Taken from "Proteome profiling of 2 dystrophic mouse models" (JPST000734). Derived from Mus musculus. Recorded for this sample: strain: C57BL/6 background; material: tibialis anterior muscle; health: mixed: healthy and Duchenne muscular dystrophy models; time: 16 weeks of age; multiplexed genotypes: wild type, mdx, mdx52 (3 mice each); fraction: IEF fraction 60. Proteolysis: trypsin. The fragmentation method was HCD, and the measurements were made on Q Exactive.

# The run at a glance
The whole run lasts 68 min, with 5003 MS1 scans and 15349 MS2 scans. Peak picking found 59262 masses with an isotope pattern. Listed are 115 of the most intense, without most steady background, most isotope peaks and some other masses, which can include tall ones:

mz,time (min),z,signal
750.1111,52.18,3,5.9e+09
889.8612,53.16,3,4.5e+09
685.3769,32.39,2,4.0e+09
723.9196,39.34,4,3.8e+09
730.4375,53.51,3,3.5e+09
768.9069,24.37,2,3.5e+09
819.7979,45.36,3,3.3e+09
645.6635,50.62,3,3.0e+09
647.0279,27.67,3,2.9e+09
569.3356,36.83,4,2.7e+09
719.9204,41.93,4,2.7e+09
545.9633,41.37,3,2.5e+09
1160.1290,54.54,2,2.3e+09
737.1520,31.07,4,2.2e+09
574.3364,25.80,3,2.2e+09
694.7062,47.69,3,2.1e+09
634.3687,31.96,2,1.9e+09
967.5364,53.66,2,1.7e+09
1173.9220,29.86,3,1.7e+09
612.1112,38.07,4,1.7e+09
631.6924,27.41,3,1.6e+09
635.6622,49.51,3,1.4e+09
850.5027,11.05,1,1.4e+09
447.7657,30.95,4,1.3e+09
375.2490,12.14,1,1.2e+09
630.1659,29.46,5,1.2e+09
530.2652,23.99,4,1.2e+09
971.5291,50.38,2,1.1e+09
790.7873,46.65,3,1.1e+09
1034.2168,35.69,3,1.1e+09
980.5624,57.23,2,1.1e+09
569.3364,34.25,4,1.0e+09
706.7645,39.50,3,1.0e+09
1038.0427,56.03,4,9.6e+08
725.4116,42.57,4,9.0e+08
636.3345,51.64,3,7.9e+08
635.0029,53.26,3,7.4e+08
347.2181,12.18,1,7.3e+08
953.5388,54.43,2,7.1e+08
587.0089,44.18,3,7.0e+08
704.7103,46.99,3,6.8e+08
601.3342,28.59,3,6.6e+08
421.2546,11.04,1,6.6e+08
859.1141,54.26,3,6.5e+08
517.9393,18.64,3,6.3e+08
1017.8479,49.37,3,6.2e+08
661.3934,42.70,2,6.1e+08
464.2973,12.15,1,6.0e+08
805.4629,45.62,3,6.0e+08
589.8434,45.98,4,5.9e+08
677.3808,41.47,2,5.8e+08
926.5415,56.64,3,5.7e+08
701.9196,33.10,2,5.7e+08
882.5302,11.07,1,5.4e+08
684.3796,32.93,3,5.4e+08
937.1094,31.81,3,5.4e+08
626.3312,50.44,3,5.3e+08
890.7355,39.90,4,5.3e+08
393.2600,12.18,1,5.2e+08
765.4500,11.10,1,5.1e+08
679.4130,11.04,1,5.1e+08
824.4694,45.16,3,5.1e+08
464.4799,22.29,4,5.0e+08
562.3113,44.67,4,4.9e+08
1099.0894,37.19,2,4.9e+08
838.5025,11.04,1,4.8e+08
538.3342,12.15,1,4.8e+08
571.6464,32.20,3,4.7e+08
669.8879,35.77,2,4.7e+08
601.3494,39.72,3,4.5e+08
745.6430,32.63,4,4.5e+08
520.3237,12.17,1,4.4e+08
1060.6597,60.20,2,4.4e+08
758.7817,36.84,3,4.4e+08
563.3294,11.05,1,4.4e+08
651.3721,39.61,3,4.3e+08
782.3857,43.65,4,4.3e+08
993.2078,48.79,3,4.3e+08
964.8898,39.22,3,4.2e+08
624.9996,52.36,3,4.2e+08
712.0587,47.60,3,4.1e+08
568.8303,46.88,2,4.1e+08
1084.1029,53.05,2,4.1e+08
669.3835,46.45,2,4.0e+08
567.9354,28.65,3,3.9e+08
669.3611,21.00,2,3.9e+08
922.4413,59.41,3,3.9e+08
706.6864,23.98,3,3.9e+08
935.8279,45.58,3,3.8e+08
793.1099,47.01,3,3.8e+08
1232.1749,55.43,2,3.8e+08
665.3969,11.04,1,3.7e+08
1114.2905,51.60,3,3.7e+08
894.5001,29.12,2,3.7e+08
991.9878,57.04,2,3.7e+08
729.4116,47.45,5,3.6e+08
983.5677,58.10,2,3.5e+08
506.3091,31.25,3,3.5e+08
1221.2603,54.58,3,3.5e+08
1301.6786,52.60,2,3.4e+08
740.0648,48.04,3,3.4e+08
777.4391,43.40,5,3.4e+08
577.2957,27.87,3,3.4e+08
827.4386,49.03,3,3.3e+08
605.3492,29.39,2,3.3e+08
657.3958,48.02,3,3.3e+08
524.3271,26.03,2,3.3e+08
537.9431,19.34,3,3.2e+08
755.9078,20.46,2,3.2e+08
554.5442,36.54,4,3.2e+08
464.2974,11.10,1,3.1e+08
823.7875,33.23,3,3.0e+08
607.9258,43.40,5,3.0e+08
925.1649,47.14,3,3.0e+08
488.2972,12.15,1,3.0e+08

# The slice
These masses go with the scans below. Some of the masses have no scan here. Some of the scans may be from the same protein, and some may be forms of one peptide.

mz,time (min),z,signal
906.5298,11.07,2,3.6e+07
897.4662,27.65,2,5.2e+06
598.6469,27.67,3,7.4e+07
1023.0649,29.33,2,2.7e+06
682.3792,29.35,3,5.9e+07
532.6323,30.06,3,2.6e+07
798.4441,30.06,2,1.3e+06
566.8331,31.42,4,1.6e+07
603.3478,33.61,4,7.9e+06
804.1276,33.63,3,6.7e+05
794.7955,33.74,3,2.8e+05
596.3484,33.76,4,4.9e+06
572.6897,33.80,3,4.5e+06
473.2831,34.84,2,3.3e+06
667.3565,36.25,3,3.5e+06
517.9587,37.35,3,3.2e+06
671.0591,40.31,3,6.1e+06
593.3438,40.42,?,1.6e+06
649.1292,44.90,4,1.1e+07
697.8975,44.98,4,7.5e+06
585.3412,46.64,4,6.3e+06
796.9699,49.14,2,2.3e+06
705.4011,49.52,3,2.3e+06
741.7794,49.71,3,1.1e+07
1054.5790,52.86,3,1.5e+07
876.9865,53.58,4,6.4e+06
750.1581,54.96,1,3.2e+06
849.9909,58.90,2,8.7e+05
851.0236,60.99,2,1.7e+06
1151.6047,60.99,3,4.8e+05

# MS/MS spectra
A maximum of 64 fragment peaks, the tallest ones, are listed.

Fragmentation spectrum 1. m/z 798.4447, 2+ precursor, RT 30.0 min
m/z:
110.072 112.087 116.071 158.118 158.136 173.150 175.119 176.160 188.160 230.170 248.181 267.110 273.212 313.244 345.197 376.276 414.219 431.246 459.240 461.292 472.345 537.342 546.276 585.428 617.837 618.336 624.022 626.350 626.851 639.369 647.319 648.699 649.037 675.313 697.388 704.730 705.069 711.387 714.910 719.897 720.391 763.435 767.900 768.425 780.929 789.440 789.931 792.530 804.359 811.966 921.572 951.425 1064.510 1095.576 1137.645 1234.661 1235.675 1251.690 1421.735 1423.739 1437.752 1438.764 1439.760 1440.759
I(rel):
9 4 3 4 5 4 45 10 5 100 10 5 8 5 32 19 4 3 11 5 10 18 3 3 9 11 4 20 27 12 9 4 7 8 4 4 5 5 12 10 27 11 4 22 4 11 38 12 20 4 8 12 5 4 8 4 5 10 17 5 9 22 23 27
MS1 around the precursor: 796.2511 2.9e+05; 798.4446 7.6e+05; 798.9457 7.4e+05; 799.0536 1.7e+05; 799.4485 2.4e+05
What each peak is: {"R-NH3 immonium": 112.087, "y(1)": 175.119, "tag ion": 230.170, "b(1)": 345.197, "a(2)": 431.246, "b(2)": 459.240, "y(5)^2+": 461.292, "b(3)": 546.276, "y(8)-NH3^2+": 617.837, "y(8)-NH3^2+ isotope": 618.336, "y(8)^2+": 626.350, "y(8)^2+ isotope": 626.851, "a(4)": 647.319, "b(4)": 675.313, "b(8)^2+": 711.387, "prec-H2O^2+": 789.440, "prec-NH3^2+": 789.931, "y(4)": 792.530, "b(5)": 804.359, "y(5)": 921.572, "b(6)": 951.425, "b(7)": 1064.510, "y(7)": 1137.645, "y(8)-NH3": 1234.661, "y(8)-NH3 isotope": 1235.675, "y(8)": 1251.690}
Putative peptide: (tmt)-DNSEEFLK(tmt)R
P(correct): 99%

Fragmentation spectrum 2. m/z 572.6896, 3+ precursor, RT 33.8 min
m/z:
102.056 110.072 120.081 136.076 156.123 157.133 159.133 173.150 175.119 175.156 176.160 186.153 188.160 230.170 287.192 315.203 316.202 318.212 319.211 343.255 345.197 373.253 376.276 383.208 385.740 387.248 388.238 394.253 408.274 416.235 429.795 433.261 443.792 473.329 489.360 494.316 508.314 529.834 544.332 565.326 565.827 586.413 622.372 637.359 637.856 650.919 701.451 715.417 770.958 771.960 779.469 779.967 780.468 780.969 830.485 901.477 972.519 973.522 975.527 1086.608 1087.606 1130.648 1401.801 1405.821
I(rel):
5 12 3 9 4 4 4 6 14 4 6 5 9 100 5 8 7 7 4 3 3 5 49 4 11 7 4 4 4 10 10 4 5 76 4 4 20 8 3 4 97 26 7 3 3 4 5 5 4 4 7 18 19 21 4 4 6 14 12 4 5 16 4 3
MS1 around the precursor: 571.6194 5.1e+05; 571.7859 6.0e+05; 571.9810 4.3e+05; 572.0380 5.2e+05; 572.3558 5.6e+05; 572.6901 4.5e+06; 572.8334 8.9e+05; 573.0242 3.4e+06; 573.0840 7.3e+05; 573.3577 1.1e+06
What each peak is: {"E immonium": 102.056, "tag ion": 230.170, "b(1)": 287.192, "y(1)": 376.276, "b(3)^2+": 387.248, "a(2)": 388.238, "b(2)": 416.235, "b(4)^2+": 443.792, "y(2)": 473.329, "b(5)^2+": 508.314, "b(6)^2+": 565.827, "y(3)": 586.413, "b(7)^2+": 622.372, "y(7)^2+": 650.919, "internal K(tmt)IED": 715.417, "y(5)": 830.485, "b(6)": 1130.648}
Putative peptide: (tmt)-GEK(tmt)IEDIPK(tmt)
P(correct): 99%

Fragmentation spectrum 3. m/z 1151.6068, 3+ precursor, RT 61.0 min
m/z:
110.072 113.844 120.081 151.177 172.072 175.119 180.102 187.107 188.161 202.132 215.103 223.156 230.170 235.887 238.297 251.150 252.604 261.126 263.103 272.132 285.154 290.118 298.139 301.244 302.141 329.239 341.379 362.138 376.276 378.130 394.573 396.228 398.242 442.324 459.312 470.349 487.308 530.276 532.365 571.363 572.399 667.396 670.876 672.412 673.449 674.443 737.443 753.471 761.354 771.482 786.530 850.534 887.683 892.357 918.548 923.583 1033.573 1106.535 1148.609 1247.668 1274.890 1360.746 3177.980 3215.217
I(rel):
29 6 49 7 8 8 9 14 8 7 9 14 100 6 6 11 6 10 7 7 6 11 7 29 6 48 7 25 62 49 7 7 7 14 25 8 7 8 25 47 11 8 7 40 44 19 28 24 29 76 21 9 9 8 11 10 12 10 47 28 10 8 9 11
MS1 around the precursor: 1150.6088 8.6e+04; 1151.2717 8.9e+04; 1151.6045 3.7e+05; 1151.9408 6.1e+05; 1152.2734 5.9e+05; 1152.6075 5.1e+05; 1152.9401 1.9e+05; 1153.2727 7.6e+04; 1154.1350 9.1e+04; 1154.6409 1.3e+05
What each peak is: {"H immonium": 110.072, "F immonium": 120.081, "internal DV-CO": 187.107, "internal DV": 215.103, "internal HL-CO": 223.156, "tag ion": 230.170, "internal HL": 251.150, "internal IM(ox)": 261.126, "internal FD": 263.103, "a(1)": 301.244, "b(1)": 329.239, "internal M(ox)VD": 362.138, "y(1)": 376.276, "internal FDD": 378.130, "b(2)": 442.324, "y(2)-CH4SO": 459.312, "b(3)": 571.363, "y(3)-CH4SO": 572.399, "b(4)": 672.412, "y(4)-CH4SO": 673.449, "y(4)": 737.443, "b(5)-H2O": 753.471, "b(5)": 771.482, "y(5)-CH4SO": 786.530, "y(5)": 850.534, "b(6)": 918.548, "y(6)-CH4SO": 923.583, "b(7)": 1033.573, "b(8)": 1148.609, "b(9)": 1247.668, "b(10)": 1360.746}
Putative peptide: (tmt)-VLETVFDDVIM(ox)VDVLDSGDSAHLTLM(ox)K(tmt)
P(correct): 99%

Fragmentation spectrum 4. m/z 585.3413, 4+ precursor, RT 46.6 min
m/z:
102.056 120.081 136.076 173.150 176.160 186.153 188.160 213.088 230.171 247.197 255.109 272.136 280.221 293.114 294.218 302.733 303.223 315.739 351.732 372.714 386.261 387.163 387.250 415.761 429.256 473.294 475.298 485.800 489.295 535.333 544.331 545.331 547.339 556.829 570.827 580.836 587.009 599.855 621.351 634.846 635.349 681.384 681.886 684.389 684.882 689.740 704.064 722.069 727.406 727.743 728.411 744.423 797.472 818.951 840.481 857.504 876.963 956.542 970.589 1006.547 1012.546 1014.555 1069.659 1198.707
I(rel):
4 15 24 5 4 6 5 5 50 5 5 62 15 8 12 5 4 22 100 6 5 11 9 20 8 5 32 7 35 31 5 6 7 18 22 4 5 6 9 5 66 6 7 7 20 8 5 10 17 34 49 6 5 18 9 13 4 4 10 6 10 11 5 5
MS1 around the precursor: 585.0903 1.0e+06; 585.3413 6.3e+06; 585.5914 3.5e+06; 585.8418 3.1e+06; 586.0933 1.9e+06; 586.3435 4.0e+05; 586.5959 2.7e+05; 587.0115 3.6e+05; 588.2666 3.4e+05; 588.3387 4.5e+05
What each peak is: {"E immonium": 102.056, "F immonium": 120.081, "Y immonium": 136.076, "tag ion": 230.171, "y(2)-NH3": 255.109, "y(2)": 272.136, "internal YE": 293.114, "b(1)^2+": 294.218, "b(2)^2+": 351.732, "y(4)^2+": 372.714, "y(3)": 387.163, "b(3)^2+": 387.250, "b(4)^2+": 415.761, "y(5)^2+": 429.256, "internal K(tmt)D": 473.294, "y(6)^2+": 485.800, "b(5)^2+": 489.295, "y(7)^2+": 535.333, "b(6)^2+": 570.827, "prec-H2O^4+": 580.836, "y(8)^2+": 599.855, "b(7)^2+": 635.349, "y(9)^2+": 681.384, "y(9)^2+ isotope": 681.886, "b(8)^2+": 684.882, "b(12)^3+": 689.740, "y(4)": 744.423, "y(12)^2+": 818.951, "y(5)-NH3": 840.481, "y(5)": 857.504, "y(6)": 970.589, "y(7)": 1069.659, "y(8)": 1198.707}
Putative peptide: (tmt)-K(tmt)DAGFYEVILK(tmt)DD(-h2o)R
P(correct): 85%

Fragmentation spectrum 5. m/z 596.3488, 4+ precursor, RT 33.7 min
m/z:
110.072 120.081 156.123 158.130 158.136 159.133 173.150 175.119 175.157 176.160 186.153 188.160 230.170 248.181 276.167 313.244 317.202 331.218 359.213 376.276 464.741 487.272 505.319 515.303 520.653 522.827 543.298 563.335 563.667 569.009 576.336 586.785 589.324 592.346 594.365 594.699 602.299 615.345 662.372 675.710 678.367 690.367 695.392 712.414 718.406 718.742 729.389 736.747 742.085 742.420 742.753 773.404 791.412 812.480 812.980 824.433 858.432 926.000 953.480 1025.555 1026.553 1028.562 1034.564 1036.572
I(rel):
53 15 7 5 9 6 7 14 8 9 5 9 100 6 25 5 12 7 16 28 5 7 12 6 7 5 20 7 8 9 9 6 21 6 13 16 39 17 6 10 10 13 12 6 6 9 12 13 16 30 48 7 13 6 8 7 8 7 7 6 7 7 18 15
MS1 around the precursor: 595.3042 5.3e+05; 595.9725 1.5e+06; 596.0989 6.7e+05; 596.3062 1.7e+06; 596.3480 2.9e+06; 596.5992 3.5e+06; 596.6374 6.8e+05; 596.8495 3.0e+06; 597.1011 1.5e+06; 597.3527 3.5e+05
What each peak is: {"tag ion": 230.170, "a(1)": 331.218, "b(1)": 359.213, "y(1)": 376.276, "b(2)": 487.272, "y(2)": 505.319, "b(8)^3+": 563.335, "b(8)^3+ isotope": 563.667, "y(8)^3+": 594.365, "y(8)^3+ isotope": 594.699, "b(3)": 602.299, "y(3)-NH3": 678.367, "y(3)": 695.392, "y(7)^2+": 712.414, "y(4)": 824.433, "y(5)": 953.480}
Putative peptide: (tmt)-EQDK(tmt)LK(tmt)EEW(kyn)EK(tmt)
P(correct): 90%

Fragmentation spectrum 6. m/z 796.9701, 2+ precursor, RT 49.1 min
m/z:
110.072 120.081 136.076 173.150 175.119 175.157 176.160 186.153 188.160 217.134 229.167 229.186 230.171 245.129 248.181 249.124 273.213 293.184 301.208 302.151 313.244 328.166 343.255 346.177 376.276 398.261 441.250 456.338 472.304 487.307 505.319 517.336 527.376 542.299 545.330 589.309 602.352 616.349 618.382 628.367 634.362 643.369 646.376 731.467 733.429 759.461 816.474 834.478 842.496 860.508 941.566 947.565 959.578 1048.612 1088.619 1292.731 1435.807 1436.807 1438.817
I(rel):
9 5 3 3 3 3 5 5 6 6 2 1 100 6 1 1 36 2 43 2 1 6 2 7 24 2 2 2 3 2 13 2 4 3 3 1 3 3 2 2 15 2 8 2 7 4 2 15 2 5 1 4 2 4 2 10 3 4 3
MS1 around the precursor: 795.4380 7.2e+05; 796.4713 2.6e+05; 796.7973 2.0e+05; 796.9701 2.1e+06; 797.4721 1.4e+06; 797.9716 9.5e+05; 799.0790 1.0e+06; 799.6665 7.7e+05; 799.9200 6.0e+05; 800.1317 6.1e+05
What each peak is: {"F immonium": 120.081, "internal PF-CO": 217.134, "tag ion": 230.171, "internal PF": 245.129, "internal FT": 249.124, "a(1)": 273.213, "b(1)": 301.208, "internal PFT-H2O": 328.166, "internal PFT": 346.177, "y(1)": 376.276, "b(2)": 398.261, "y(2)-H2O": 487.307, "y(2)": 505.319, "a(3)": 517.336, "b(3)": 545.330, "y(3)-H2O": 616.349, "a(4)": 618.382, "b(4)-H2O": 628.367, "y(3)": 634.362, "b(4)": 646.376, "a(5)": 731.467, "y(4)": 733.429, "b(5)": 759.461, "y(5)-H2O": 816.474, "y(5)": 834.478, "b(6)-H2O": 842.496, "b(6)": 860.508, "b(7)-H2O": 941.566, "y(6)": 947.565, "b(7)": 959.578, "y(7)": 1048.612, "b(8)": 1088.619, "y(9)": 1292.731}
Putative peptide: (tmt)-APFTITVEEK(tmt)
P(correct): 99%

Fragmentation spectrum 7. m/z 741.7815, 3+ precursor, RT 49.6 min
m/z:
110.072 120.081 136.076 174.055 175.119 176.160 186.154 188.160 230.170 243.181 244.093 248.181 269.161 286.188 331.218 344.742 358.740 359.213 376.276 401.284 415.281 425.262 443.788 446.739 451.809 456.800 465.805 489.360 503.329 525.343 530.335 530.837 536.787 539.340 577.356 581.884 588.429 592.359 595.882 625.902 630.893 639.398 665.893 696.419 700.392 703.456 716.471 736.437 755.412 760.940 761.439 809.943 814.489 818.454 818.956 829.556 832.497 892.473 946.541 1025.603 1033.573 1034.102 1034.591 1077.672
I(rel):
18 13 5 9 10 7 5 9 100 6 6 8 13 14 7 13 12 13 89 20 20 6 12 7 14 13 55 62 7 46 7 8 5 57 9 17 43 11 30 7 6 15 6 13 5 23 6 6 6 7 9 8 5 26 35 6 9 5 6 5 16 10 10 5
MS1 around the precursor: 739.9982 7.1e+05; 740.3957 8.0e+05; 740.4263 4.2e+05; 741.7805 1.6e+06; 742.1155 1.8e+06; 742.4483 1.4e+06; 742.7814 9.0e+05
What each peak is: {"F immonium": 120.081, "tag ion": 230.170, "internal NE": 244.093, "a(1)": 331.218, "b(2)^2+": 358.740, "b(1)": 359.213, "y(1)": 376.276, "b(3)^2+": 415.281, "b(4)-H2O^2+": 456.800, "b(4)^2+": 465.805, "y(2)": 489.360, "b(5)-H2O^2+": 530.335, "b(5)-H2O^2+ isotope": 530.837, "b(5)^2+": 539.340, "y(3)": 588.429, "b(6)^2+": 595.882, "b(7)^2+": 639.398, "b(8)^2+": 696.419, "y(4)": 703.456, "b(2)": 716.471, "b(9)^2+": 760.940, "b(9)^2+ isotope": 761.439, "b(10)-NH3^2+": 809.943, "y(5)-H2O": 814.489, "b(10)^2+": 818.454, "b(10)^2+ isotope": 818.956, "b(3)": 829.556, "y(5)": 832.497, "y(6)": 946.541, "y(7)": 1033.573, "b(5)": 1077.672}
Putative peptide: (tmt)-EK(tmt)LTFLSNEDVLK(tmt)
P(correct): 99%

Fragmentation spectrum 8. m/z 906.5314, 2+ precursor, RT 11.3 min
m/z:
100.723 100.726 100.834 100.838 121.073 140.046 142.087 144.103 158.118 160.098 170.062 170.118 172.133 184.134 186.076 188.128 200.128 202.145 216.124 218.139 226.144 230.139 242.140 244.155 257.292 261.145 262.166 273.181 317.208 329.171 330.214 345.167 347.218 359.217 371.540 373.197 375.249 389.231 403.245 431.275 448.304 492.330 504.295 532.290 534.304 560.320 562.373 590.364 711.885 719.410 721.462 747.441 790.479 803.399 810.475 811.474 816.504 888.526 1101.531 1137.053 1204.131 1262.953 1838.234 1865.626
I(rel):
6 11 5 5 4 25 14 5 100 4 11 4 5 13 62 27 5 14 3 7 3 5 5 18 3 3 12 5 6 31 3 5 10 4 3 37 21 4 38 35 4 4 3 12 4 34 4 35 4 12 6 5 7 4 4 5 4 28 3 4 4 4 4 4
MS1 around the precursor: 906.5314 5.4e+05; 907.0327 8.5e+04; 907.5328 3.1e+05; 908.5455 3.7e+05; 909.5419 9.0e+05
What each peak is: no ion series assigned
Putative peptide: unassigned

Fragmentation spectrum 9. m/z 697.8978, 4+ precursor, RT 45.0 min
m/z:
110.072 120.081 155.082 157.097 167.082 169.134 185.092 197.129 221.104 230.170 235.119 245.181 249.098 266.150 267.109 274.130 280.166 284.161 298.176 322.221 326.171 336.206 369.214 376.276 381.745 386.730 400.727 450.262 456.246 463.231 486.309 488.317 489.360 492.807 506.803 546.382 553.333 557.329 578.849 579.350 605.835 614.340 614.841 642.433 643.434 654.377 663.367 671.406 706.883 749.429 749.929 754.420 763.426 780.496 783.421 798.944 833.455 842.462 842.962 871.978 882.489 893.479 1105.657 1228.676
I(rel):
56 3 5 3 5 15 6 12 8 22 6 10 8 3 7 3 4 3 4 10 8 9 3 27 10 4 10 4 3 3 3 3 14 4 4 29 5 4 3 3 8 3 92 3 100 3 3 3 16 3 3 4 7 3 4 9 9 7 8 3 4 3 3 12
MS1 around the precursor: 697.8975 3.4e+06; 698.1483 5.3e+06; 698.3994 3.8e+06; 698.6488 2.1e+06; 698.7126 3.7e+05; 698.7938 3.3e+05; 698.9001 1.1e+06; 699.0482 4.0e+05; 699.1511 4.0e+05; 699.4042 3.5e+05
What each peak is: {"H immonium": 110.072, "internal PG": 155.082, "internal PS-CO": 157.097, "internal PS-H2O": 167.082, "internal PV-CO": 169.134, "internal PS": 185.092, "internal PV": 197.129, "tag ion": 230.170, "internal HP": 235.119, "y(2)^2+": 245.181, "internal EH-H2O": 249.098, "internal SPV-H2O": 266.150, "internal EH": 267.109, "internal PSL-H2O": 280.166, "internal SPV": 284.161, "internal PSL": 298.176, "y(4)^2+": 322.221, "internal PVE": 326.171, "b(4)^2+": 336.206, "internal PSLA": 369.214, "y(1)": 376.276, "b(5)^2+": 400.727, "b(6)^2+": 450.262, "internal PSLAS": 456.246, "internal PVEH": 463.231, "y(2)": 489.360, "b(7)^2+": 506.803, "y(3)": 546.382, "y(8)^2+": 553.333, "b(8)^2+": 557.329, "b(9)-H2O^2+": 605.835, "b(9)^2+": 614.841, "y(4)": 643.434, "b(4)-NH3": 654.377, "b(10)^2+": 663.367, "b(4)": 671.406, "b(11)^2+": 706.883, "b(12)-H2O^2+": 754.420, "b(12)^2+": 763.426, "y(5)": 780.496, "b(5)-NH3": 783.421, "b(13)^2+": 798.944, "b(14)-H2O^2+": 833.455, "b(14)^2+": 842.462, "b(14)^2+ isotope": 842.962, "b(6)-NH3": 882.489, "y(8)": 1105.657, "b(9)": 1228.676}
Putative peptide: (tmt)-LGRDEVLTDPSLASPVEHPGLK(tmt)
P(correct): 99%

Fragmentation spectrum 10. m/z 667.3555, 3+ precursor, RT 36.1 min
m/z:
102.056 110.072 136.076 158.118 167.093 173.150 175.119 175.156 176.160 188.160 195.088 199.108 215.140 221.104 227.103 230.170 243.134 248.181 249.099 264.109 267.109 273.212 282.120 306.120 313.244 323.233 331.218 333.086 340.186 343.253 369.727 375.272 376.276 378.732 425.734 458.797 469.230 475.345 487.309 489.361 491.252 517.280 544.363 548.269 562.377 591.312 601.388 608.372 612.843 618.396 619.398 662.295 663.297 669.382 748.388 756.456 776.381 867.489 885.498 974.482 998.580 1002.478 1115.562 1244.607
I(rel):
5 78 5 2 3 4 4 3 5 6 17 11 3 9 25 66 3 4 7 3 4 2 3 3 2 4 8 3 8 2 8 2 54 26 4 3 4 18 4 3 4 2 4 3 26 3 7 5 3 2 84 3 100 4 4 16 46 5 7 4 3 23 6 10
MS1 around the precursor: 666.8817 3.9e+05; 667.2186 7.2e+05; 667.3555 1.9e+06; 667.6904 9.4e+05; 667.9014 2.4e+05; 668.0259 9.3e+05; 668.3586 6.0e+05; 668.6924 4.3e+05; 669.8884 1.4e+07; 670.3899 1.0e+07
What each peak is: {"E immonium": 102.056, "H immonium": 110.072, "internal HG-CO": 167.093, "internal HG": 195.088, "internal PE-CO": 199.108, "internal EL-CO": 215.140, "internal PE": 227.103, "tag ion": 230.170, "internal EL": 243.134, "internal EH-H2O": 249.099, "internal HGS-H2O": 264.109, "internal EH": 267.109, "internal HGS": 282.120, "b(1)": 331.218, "internal C(cam)GD": 333.086, "internal IPE": 340.186, "y(5)-H2O^2+": 369.727, "y(1)": 376.276, "y(5)^2+": 378.732, "internal PELE": 469.230, "y(2)": 475.345, "b(2)": 491.252, "y(3)-H2O": 544.363, "b(3)": 548.269, "y(3)": 562.377, "y(4)-H2O": 601.388, "y(9)^2+": 612.843, "y(4)": 619.398, "b(4)": 663.297, "y(10)^2+": 669.382, "a(5)": 748.388, "y(5)": 756.456, "b(5)": 776.381, "y(6)-H2O": 867.489, "y(6)": 885.498, "a(7)": 974.482, "y(7)": 998.580, "b(7)": 1002.478, "b(8)": 1115.562, "b(9)": 1244.607}
Putative peptide: (tmt)-TC(cam)GDIPELEHGSVK(tmt)
P(correct): 99%

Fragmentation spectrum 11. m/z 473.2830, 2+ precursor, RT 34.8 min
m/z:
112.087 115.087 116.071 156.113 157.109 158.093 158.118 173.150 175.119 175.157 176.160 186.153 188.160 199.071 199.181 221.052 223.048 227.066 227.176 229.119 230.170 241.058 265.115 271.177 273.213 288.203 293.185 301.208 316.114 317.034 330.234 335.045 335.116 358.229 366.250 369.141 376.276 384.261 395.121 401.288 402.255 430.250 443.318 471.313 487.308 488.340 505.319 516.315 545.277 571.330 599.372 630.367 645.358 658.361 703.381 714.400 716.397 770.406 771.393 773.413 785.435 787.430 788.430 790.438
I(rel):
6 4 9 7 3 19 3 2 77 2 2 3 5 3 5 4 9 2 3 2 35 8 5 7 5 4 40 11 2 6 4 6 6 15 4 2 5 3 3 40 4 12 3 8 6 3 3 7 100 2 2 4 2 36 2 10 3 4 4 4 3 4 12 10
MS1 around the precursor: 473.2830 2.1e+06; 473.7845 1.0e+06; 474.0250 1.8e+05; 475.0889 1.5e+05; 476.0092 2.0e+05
What each peak is: no ion series assigned
Putative peptide: not identified

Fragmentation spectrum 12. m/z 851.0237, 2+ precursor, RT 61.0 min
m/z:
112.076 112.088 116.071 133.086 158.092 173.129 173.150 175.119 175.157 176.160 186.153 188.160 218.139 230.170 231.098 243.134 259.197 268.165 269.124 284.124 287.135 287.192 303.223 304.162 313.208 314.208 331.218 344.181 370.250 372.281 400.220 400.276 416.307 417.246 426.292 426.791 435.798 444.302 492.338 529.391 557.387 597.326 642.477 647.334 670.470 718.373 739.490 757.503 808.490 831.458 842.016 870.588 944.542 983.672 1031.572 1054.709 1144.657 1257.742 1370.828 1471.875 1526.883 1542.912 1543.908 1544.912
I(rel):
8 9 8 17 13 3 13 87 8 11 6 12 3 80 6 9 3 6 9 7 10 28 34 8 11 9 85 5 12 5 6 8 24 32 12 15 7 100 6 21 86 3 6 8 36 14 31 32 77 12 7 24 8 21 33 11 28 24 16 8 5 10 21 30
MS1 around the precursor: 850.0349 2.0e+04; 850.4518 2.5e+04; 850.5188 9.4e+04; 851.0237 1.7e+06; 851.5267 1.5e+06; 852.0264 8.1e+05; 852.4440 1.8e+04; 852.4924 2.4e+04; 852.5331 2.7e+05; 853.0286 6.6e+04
What each peak is: {"R-NH3 immonium": 112.088, "y(1)-NH3": 158.092, "y(1)": 175.119, "tag ion": 230.170, "internal TE": 231.098, "internal EI": 243.134, "y(2)-NH3": 287.135, "a(1)": 303.223, "y(2)": 304.162, "internal LLS": 314.208, "b(1)": 331.218, "internal TEI": 344.181, "y(3)-NH3": 400.220, "a(2)": 416.307, "y(3)": 417.246, "b(2)-H2O": 426.292, "b(2)": 444.302, "a(3)": 529.391, "b(3)": 557.387, "a(4)": 642.477, "y(5)": 647.334, "b(4)": 670.470, "y(6)": 718.373, "b(5)-H2O": 739.490, "b(5)": 757.503, "y(7)": 831.458, "prec-H2O^2+": 842.016, "b(6)": 870.588, "y(8)": 944.542, "b(7)": 983.672, "y(9)": 1031.572, "b(8)": 1054.709, "y(10)": 1144.657, "y(11)": 1257.742, "y(12)": 1370.828}
Putative peptide: (tmt)-TLLLSLLATEIER
P(correct): 99%

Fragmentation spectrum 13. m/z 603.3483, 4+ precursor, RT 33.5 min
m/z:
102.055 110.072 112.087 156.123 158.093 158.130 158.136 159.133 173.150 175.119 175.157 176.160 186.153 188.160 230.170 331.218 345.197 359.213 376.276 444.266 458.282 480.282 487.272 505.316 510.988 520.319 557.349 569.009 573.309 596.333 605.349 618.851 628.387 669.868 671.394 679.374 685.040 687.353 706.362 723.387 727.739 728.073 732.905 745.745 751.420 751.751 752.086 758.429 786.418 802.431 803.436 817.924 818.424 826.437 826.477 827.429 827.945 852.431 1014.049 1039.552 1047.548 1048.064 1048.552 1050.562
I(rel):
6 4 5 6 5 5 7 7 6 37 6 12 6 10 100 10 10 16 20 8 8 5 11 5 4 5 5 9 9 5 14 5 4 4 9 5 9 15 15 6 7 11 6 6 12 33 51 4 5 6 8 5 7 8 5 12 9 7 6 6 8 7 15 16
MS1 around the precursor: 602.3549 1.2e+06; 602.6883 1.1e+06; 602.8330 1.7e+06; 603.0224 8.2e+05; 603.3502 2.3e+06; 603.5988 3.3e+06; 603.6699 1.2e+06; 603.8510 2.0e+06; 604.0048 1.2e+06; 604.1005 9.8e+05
Relative to scan 5, this peptide measures about 28.00 Da heavier. Recurring here: that scan's b(1), b(2), y(1) and y(2). Moved by the same mass: that scan's y(3) to 723.387, y(4) to 852.431.
What each peak is: {"E immonium": 102.055, "tag ion": 230.170, "a(1)": 331.218, "b(1)": 359.213, "y(1)": 376.276, "b(4)^2+": 480.282, "b(2)": 487.272, "y(2)": 505.316, "b(7)^3+": 520.319, "y(6)^2+": 669.868, "y(3)-NH3": 706.362, "y(3)": 723.387, "y(4)": 852.431}
Putative peptide: (tmt)-EQDK(tmt)LK(tmt)EEW(diox)EK(tmt)
P(correct): 90%

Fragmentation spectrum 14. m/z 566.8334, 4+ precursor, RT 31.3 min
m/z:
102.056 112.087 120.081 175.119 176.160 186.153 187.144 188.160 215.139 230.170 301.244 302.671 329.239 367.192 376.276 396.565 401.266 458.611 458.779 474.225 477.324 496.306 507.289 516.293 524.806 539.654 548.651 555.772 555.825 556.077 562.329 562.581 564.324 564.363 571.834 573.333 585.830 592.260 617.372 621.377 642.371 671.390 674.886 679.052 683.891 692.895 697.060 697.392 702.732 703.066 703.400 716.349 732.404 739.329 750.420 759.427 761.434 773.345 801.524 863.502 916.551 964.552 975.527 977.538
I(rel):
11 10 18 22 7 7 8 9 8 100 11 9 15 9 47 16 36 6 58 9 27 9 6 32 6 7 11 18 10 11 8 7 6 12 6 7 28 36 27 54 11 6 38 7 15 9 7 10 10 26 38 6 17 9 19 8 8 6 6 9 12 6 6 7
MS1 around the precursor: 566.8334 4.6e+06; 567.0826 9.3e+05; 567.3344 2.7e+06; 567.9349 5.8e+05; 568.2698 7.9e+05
What each peak is: {"E immonium": 102.056, "R-NH3 immonium": 112.087, "internal IT-CO": 187.144, "internal IT": 215.139, "tag ion": 230.170, "a(1)": 301.244, "b(1)": 329.239, "y(1)": 376.276, "b(6)^3+": 396.565, "b(3)^2+": 401.266, "b(4)^2+": 458.779, "y(2)": 477.324, "b(5)-H2O^2+": 507.289, "b(5)^2+": 516.293, "b(10)^3+": 548.651, "prec-H2O^4+": 562.329, "prec-NH3^4+": 562.581, "b(6)-NH3^2+": 585.830, "y(9)^2+": 617.372, "y(4)": 621.377, "b(7)-NH3^2+": 642.371, "y(10)^2+": 674.886, "b(8)-NH3^2+": 692.895, "y(11)^2+": 732.404, "y(5)": 750.420, "b(3)": 801.524, "y(6)": 863.502, "b(4)": 916.551, "y(7)": 964.552}
Putative peptide: (tmt)-VK(tmt)DDDRITLEGSTK(tmt)
P(correct): 99%

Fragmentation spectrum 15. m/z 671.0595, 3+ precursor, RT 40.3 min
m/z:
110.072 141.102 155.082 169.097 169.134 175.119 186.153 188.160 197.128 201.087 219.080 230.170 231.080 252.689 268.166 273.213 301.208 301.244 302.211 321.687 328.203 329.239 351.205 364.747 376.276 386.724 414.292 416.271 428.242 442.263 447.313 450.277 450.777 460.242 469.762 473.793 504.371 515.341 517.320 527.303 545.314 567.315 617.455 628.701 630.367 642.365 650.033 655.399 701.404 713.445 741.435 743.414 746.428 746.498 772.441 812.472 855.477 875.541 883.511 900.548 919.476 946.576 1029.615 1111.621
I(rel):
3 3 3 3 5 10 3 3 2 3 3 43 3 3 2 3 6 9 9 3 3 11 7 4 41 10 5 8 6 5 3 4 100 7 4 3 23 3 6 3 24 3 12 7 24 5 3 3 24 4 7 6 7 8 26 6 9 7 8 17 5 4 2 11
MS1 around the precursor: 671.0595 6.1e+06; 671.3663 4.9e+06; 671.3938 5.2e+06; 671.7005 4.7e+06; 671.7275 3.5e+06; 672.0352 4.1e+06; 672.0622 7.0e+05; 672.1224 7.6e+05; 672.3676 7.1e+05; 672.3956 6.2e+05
What each peak is: {"y(1)": 175.119, "tag ion": 230.170, "internal PVA": 268.166, "a(1)": 301.244, "y(3)^2+": 302.211, "b(1)": 329.239, "b(2)": 416.271, "y(6)-NH3^2+": 442.263, "y(6)^2+": 450.777, "a(3)": 517.320, "b(3)-H2O": 527.303, "b(3)": 545.314, "internal PVAALD": 567.315, "b(4)": 642.365, "internal PAEK(tmt)": 655.399, "a(5)": 713.445, "b(5)": 741.435, "b(6)": 812.472, "b(7)": 883.511, "y(6)": 900.548, "b(9)": 1111.621}
Putative peptide: (tmt)-VSEPVAALDPAEK(tmt)AR
P(correct): 99%

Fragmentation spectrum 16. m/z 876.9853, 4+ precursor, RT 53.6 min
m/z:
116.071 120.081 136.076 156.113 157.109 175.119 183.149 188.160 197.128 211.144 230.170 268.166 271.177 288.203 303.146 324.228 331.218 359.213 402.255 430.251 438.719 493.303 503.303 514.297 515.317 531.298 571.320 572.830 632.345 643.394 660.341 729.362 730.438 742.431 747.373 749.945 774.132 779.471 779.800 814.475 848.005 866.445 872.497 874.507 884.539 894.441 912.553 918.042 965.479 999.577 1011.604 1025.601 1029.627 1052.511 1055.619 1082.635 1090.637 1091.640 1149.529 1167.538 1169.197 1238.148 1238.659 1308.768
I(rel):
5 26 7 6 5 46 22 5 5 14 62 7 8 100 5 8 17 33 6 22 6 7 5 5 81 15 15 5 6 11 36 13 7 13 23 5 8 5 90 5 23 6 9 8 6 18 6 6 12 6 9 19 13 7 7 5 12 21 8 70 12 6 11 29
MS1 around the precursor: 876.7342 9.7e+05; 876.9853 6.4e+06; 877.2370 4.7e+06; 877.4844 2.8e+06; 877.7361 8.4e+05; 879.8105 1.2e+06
What each peak is: {"F immonium": 120.081, "Y immonium": 136.076, "y(1)-H2O": 157.109, "y(1)": 175.119, "internal PI-CO": 183.149, "internal PV": 197.128, "internal PI": 211.144, "tag ion": 230.170, "internal PVA": 268.166, "y(2)-NH3": 271.177, "y(2)": 288.203, "internal PIL": 324.228, "a(1)": 331.218, "b(1)": 359.213, "a(2)": 402.255, "b(2)": 430.251, "a(3)": 503.303, "y(4)": 514.297, "y(7)^2+": 515.317, "b(3)": 531.298, "y(5)": 571.320, "y(8)^2+": 572.830, "a(4)": 632.345, "internal PILYR": 643.394, "b(4)": 660.341, "b(5)-H2O": 729.362, "b(5)": 747.373, "y(12)^2+": 749.945, "y(19)^3+": 779.800, "y(14)^2+": 848.005, "a(6)": 866.445, "b(6)": 894.441, "b(7)": 965.479, "y(7)": 1029.627, "b(8)": 1052.511, "y(17)-NH3^2+": 1055.619, "b(9)-H2O": 1149.529, "b(9)": 1167.538, "y(19)^2+": 1169.197, "b(21)^2+": 1238.148, "b(21)^2+ isotope": 1238.659}
Putative peptide: (tmt)-EATESFASDPILYRPVAVALDTK(tmt)GPEIR picked at isotope +1
P(correct): 90%

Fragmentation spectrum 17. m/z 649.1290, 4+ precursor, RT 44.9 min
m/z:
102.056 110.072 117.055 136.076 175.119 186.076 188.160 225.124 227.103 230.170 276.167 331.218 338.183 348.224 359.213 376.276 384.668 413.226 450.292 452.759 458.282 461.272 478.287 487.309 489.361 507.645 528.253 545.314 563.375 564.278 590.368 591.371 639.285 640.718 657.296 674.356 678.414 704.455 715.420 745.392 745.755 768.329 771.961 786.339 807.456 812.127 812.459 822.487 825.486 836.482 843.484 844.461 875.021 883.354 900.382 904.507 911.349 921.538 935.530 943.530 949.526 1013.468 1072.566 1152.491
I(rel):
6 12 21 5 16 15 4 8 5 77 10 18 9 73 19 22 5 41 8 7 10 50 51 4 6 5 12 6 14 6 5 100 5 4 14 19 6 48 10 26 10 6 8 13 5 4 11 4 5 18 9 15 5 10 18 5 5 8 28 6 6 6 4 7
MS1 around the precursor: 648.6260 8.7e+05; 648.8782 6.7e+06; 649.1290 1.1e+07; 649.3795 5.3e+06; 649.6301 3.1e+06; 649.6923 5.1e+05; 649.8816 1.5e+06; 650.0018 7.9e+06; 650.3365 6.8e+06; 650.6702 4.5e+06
What each peak is: {"E immonium": 102.056, "Y immonium": 136.076, "tag ion": 230.170, "a(1)": 331.218, "y(3)^2+": 348.224, "b(1)": 359.213, "y(1)": 376.276, "y(5)-NH3^2+": 452.759, "b(2)": 458.282, "y(5)^2+": 461.272, "y(8)^3+": 507.645, "b(3)": 545.314, "b(4)": 674.356, "y(3)-NH3": 678.414, "b(9)^2+": 715.420, "b(5)": 745.392, "b(10)^2+": 771.961, "y(4)-NH3": 807.456, "y(9)^2+": 825.486, "b(11)^2+": 836.482, "b(6)": 844.461, "y(10)^2+": 875.021, "y(5)-NH3": 904.507, "y(5)": 921.538, "b(7)": 943.530, "b(13)^2+": 949.526, "b(8)": 1072.566}
Putative peptide: (tmt)-EVSEAVVEK(tmt)LEPEYRK(tmt) picked at isotope +1
P(correct): 99%

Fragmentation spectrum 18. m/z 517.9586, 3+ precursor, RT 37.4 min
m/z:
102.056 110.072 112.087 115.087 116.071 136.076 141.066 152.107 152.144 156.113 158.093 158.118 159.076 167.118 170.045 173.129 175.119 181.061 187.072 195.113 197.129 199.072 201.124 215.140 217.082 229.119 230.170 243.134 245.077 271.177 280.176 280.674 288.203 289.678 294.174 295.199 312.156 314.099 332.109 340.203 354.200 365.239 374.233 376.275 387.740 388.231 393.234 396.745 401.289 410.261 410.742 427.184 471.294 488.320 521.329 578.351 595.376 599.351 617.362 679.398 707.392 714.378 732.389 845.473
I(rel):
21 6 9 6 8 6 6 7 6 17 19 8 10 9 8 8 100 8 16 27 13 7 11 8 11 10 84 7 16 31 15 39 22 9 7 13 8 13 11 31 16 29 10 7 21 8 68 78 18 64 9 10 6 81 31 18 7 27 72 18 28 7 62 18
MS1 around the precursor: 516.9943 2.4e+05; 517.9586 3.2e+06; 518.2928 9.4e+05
What each peak is: {"E immonium": 102.056, "R-NH3 immonium": 112.087, "Y immonium": 136.076, "y(1)-NH3": 158.093, "internal GE-CO": 159.076, "internal SL-CO": 173.129, "y(1)": 175.119, "internal GE": 187.072, "internal ES-H2O": 199.072, "internal SL": 201.124, "internal EL-CO": 215.140, "internal ES": 217.082, "internal LD": 229.119, "tag ion": 230.170, "internal EL": 243.134, "internal DE": 245.077, "y(2)-NH3": 271.177, "b(3)-H2O^2+": 280.674, "y(2)": 288.203, "b(3)^2+": 289.678, "internal DES-H2O": 314.099, "internal DES": 332.109, "b(4)^2+": 354.200, "y(3)": 401.289, "b(5)^2+": 410.742, "y(4)-NH3": 471.294, "y(4)": 488.320, "b(2)": 521.329, "b(3)": 578.351, "y(5)-H2O": 599.351, "y(5)": 617.362, "a(4)": 679.398, "b(4)": 707.392, "y(6)-H2O": 714.378, "y(6)": 732.389, "y(7)": 845.473}
Putative peptide: YK(tmt)GELDESLLR
P(correct): 99%

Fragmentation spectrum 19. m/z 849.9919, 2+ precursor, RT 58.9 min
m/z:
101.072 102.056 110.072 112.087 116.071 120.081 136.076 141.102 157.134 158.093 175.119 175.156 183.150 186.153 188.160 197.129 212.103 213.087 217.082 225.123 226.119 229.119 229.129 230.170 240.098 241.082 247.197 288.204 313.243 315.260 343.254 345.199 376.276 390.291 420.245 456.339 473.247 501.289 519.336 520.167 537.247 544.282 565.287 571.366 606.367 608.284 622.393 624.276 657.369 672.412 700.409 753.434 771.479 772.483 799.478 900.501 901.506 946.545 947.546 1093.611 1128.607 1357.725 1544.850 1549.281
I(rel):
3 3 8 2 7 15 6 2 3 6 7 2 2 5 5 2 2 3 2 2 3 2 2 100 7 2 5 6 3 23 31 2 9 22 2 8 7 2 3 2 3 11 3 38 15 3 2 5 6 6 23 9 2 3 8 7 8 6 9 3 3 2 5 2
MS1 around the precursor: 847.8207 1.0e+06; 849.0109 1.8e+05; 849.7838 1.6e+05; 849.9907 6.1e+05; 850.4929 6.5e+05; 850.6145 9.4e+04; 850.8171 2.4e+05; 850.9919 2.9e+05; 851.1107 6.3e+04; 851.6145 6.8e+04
What each peak is: {"E immonium": 102.056, "F immonium": 120.081, "tag ion": 230.170, "a(1)": 315.260, "b(1)": 343.254, "y(1)": 376.276, "b(2)": 456.339, "y(2)": 519.336, "b(3)": 571.366, "y(3)": 606.367, "a(4)": 672.412, "b(4)": 700.409, "y(4)": 753.434, "a(5)": 771.479, "b(5)": 799.478, "y(5)": 900.501, "b(6)": 946.545, "b(7)": 1093.611, "y(7)": 1128.607}
Putative peptide: (tmt)-LLDEVFFSE(me)K(tmt)
P(correct): 90%

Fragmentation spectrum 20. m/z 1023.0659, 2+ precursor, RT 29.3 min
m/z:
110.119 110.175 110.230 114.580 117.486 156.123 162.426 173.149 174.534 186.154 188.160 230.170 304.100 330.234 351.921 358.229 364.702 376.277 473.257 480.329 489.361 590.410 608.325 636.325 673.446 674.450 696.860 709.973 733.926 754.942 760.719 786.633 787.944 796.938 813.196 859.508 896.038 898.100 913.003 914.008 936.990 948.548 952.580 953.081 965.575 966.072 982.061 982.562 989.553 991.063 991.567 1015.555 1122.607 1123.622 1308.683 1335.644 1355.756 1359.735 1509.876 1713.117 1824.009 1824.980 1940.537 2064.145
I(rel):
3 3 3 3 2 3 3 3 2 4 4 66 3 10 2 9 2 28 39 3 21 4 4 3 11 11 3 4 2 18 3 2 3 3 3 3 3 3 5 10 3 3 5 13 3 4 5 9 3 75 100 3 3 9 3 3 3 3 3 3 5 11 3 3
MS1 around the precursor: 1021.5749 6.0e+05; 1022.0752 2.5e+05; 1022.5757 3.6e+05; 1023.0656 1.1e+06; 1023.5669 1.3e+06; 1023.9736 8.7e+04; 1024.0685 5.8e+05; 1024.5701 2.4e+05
What each peak is: {"tag ion": 230.170, "a(1)": 330.234, "b(1)": 358.229, "y(1)": 376.277, "b(2)": 473.257, "y(2)": 489.361, "y(3)": 590.410, "a(3)": 608.325, "b(3)": 636.325, "y(4)-CH4SO": 673.446, "y(6)-CH4SO": 859.508, "prec-CH4SO^2+": 991.063, "prec-CH4SO^2+ isotope": 991.567, "b(7)": 1308.683}
Putative peptide: (tmt)-QDYK(tmt)EGEM(ox)TLK(tmt)
P(correct): 99%

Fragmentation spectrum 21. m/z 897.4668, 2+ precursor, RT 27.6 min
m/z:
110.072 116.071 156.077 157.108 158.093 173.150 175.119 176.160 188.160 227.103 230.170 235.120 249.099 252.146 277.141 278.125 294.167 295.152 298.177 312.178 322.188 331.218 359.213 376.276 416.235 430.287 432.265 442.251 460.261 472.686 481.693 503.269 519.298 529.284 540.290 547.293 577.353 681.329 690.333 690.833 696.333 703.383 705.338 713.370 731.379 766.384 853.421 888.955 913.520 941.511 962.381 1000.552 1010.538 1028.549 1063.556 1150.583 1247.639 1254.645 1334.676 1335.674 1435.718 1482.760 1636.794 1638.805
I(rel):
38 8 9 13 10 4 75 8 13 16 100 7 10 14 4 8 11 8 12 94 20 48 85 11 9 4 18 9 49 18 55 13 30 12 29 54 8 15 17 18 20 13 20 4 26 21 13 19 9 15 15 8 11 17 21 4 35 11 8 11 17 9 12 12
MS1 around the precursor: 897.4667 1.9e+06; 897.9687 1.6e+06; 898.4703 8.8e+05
What each peak is: {"H immonium": 110.072, "y(1)-H2O": 157.108, "y(1)-NH3": 158.093, "y(1)": 175.119, "internal PE": 227.103, "tag ion": 230.170, "y(2)-H2O": 294.167, "y(2)-NH3": 295.152, "internal SPL": 298.177, "y(2)": 312.178, "a(1)": 331.218, "b(1)": 359.213, "a(2)": 432.265, "b(2)-H2O": 442.251, "b(2)": 460.261, "a(3)": 519.298, "b(3)-H2O": 529.284, "y(4)": 540.290, "b(3)": 547.293, "a(5)": 703.383, "b(5)-H2O": 713.370, "b(5)": 731.379, "y(6)": 766.384, "y(7)": 853.421, "prec-NH3^2+": 888.955, "a(7)": 913.520, "b(7)": 941.511, "a(8)": 1000.552, "b(8)-H2O": 1010.538, "b(8)": 1028.549, "y(9)": 1063.556, "y(10)": 1150.583, "y(11)": 1247.639, "b(10)": 1254.645, "y(12)": 1334.676, "y(12) isotope": 1335.674, "y(13)": 1435.718, "b(12)": 1482.760}
Putative peptide: (tmt)-ETSPSPLSPEVEHR
P(correct): 99%

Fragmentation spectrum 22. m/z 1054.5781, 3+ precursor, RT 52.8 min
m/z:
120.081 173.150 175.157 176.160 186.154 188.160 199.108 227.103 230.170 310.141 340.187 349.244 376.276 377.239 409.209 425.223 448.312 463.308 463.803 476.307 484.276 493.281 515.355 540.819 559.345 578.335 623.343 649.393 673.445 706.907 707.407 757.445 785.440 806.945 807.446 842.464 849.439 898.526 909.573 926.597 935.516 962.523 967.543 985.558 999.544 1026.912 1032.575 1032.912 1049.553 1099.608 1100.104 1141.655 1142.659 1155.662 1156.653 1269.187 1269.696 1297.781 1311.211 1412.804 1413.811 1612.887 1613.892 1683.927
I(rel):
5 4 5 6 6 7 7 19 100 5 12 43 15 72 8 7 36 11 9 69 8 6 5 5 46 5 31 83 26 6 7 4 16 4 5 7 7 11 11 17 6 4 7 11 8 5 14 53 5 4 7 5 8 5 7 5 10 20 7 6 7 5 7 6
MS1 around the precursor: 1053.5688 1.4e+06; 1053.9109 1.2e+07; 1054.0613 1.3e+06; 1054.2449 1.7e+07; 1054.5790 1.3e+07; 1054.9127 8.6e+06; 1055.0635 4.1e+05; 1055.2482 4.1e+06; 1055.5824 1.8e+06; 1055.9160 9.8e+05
What each peak is: {"F immonium": 120.081, "internal PE-CO": 199.108, "internal PE": 227.103, "tag ion": 230.170, "internal PEL": 340.187, "a(1)": 349.244, "y(1)": 376.276, "b(1)": 377.239, "a(2)": 448.312, "y(2)": 463.308, "y(6)^2+": 463.803, "b(2)": 476.307, "b(3)-CH4SO": 559.345, "b(3)": 623.343, "y(10)^2+": 649.393, "y(4)": 673.445, "y(11)^2+": 706.907, "y(11)^2+ isotope": 707.407, "b(5)-CH4SO": 785.440, "y(13)^2+": 806.945, "y(13)^2+ isotope": 807.446, "y(14)^2+": 842.464, "b(5)": 849.439, "b(6)-CH4SO": 898.526, "y(6)-NH3": 909.573, "y(6)": 926.597, "y(16)^2+": 935.516, "b(6)": 962.523, "b(7)-CH4SO": 985.558, "y(18)^2+": 999.544, "prec-CH4SO^3+": 1032.575, "prec-CH4SO^3+ isotope": 1032.912, "b(7)": 1049.553, "y(20)^2+": 1099.608, "y(20)^2+ isotope": 1100.104, "b(9)-CH4SO": 1155.662, "y(23)^2+": 1269.187, "y(23)^2+ isotope": 1269.696, "y(10)": 1297.781, "y(11)": 1412.804, "y(11) isotope": 1413.811, "y(13)": 1612.887, "y(13) isotope": 1613.892, "y(14)": 1683.927}
Putative peptide: (tmt)-FVM(ox)PELSLGASVAAEDGSVQPRPLSK(tmt) picked at isotope +2
P(correct): 99%

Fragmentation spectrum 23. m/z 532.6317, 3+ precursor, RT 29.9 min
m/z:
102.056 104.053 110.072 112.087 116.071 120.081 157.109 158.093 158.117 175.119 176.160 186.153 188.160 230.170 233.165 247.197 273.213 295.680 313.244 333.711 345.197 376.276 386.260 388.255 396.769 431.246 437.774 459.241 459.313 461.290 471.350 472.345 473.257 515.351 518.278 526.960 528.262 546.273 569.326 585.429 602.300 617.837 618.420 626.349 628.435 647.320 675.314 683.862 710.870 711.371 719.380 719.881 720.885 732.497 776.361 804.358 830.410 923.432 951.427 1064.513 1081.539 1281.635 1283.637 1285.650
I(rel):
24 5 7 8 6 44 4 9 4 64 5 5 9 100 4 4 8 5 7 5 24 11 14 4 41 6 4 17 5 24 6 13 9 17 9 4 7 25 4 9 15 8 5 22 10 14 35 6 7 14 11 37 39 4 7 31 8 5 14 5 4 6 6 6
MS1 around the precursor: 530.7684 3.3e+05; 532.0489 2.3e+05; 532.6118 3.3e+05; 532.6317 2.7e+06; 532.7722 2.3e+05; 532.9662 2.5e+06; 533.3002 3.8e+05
The same neutral mass as scan 1, at another charge and at about the same time. Shared peaks include that scan's b(3), b(4), b(5), b(6), b(7), y(1), y(5)^2+ and y(8)^2+.
What each peak is: {"E immonium": 102.056, "R-NH3 immonium": 112.087, "F immonium": 120.081, "y(1)-H2O": 157.109, "y(1)-NH3": 158.093, "y(1)": 175.119, "tag ion": 230.170, "b(1)": 345.197, "y(4)-NH3^2+": 388.255, "y(4)^2+": 396.769, "a(2)": 431.246, "b(2)": 459.241, "y(5)^2+": 461.290, "internal LK(tmt)": 471.350, "y(2)-NH3": 515.351, "a(3)": 518.278, "prec-NH3^3+": 526.960, "b(3)-H2O": 528.262, "b(3)": 546.273, "y(7)^2+": 569.326, "y(8)-NH3^2+": 617.837, "internal FLK(tmt)": 618.420, "y(8)^2+": 626.349, "y(3)-NH3": 628.435, "a(4)": 647.320, "b(4)": 675.314, "a(5)": 776.361, "b(5)": 804.358, "a(6)": 923.432, "b(6)": 951.427, "b(7)": 1064.513}
Putative peptide: (tmt)-DNSEEFLK(tmt)R
P(correct): 99%

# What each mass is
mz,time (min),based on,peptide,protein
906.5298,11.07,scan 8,not assigned,-
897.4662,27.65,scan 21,(tmt)-ETSPSPLSPEVEHR,Cmya5
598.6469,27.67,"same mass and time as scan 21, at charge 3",(tmt)-ETSPSPLSPEVEHR,Cmya5
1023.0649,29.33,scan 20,(tmt)-QDYK(tmt)EGEM(ox)TLK(tmt),Psma4
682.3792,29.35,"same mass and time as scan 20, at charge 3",(tmt)-QDYK(tmt)EGEM(ox)TLK(tmt),Psma4
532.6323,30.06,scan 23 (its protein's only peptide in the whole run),(tmt)-DNSEEFLK(tmt)R,Atxn2 (rests on one peptide)
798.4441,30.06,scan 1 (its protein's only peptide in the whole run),(tmt)-DNSEEFLK(tmt)R,Atxn2 (rests on one peptide)
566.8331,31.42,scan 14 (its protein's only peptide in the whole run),(tmt)-VK(tmt)DDDRITLEGSTK(tmt),Scn4b (rests on one peptide)
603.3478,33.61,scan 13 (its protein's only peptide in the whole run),(tmt)-EQDK(tmt)LK(tmt)EEW(diox)EK(tmt),Limch1 (rests on one peptide)
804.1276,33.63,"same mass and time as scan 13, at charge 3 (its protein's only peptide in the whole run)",(tmt)-EQDK(tmt)LK(tmt)EEW(diox)EK(tmt),Limch1 (rests on one peptide)
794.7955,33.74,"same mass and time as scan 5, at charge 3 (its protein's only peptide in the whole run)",(tmt)-EQDK(tmt)LK(tmt)EEW(kyn)EK(tmt),Limch1 (rests on one peptide)
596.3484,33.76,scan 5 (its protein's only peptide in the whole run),(tmt)-EQDK(tmt)LK(tmt)EEW(kyn)EK(tmt),Limch1 (rests on one peptide)
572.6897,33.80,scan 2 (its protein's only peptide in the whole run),(tmt)-GEK(tmt)IEDIPK(tmt),Ccdc25 (rests on one peptide)
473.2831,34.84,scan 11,not assigned,-
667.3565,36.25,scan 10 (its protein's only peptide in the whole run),(tmt)-TC(cam)GDIPELEHGSVK(tmt),Cfhr4 (rests on one peptide)
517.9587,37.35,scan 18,YK(tmt)GELDESLLR,Myom1
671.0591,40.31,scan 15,(tmt)-VSEPVAALDPAEK(tmt)AR,Myom1
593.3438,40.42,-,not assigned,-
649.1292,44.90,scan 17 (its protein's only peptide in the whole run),(tmt)-EVSEAVVEK(tmt)LEPEYRK(tmt) picked at isotope +1,Hspg2 (rests on one peptide)
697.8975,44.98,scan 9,(tmt)-LGRDEVLTDPSLASPVEHPGLK(tmt),Cmya5
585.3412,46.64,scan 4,(tmt)-K(tmt)DAGFYEVILK(tmt)DD(-h2o)R,Myom1
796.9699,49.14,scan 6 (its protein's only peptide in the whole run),(tmt)-APFTITVEEK(tmt),Evc2 (rests on one peptide)
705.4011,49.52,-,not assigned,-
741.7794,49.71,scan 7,(tmt)-EK(tmt)LTFLSNEDVLK(tmt),Cmya5
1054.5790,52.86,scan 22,(tmt)-FVM(ox)PELSLGASVAAEDGSVQPRPLSK(tmt) picked at isotope +2,Cmya5
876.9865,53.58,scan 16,(tmt)-EATESFASDPILYRPVAVALDTK(tmt)GPEIR picked at isotope +1,Pkm
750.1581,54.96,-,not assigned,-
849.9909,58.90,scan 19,(tmt)-LLDEVFFSE(me)K(tmt),Psma4
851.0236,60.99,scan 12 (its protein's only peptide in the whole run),(tmt)-TLLLSLLATEIER,Pi4ka (rests on one peptide)
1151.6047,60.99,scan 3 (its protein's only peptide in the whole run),(tmt)-VLETVFDDVIM(ox)VDVLDSGDSAHLTLM(ox)K(tmt),Gyg1 (rests on one peptide)

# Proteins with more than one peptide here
- Scans 4, 15 and 18: 3 peptides of Myomesin-1 (Myom1, Q62234). These scans cover residues 353-363, 578-592 and 1403-1416 of its 1667 residues.
- Scans 7, 9, 21 and 22: 4 peptides of Cardiomyopathy-associated protein 5 (Cmya5, E9QLJ0). These scans cover residues 701-714, 1478-1499, 1998-2010 and 2384-2409 of its 3676 residues.
- Scans 19 and 20: 2 peptides of Proteasome subunit alpha type-4 (Psma4, Q9R1P0). These scans cover residues 55-64 and 177-187 of its 261 residues.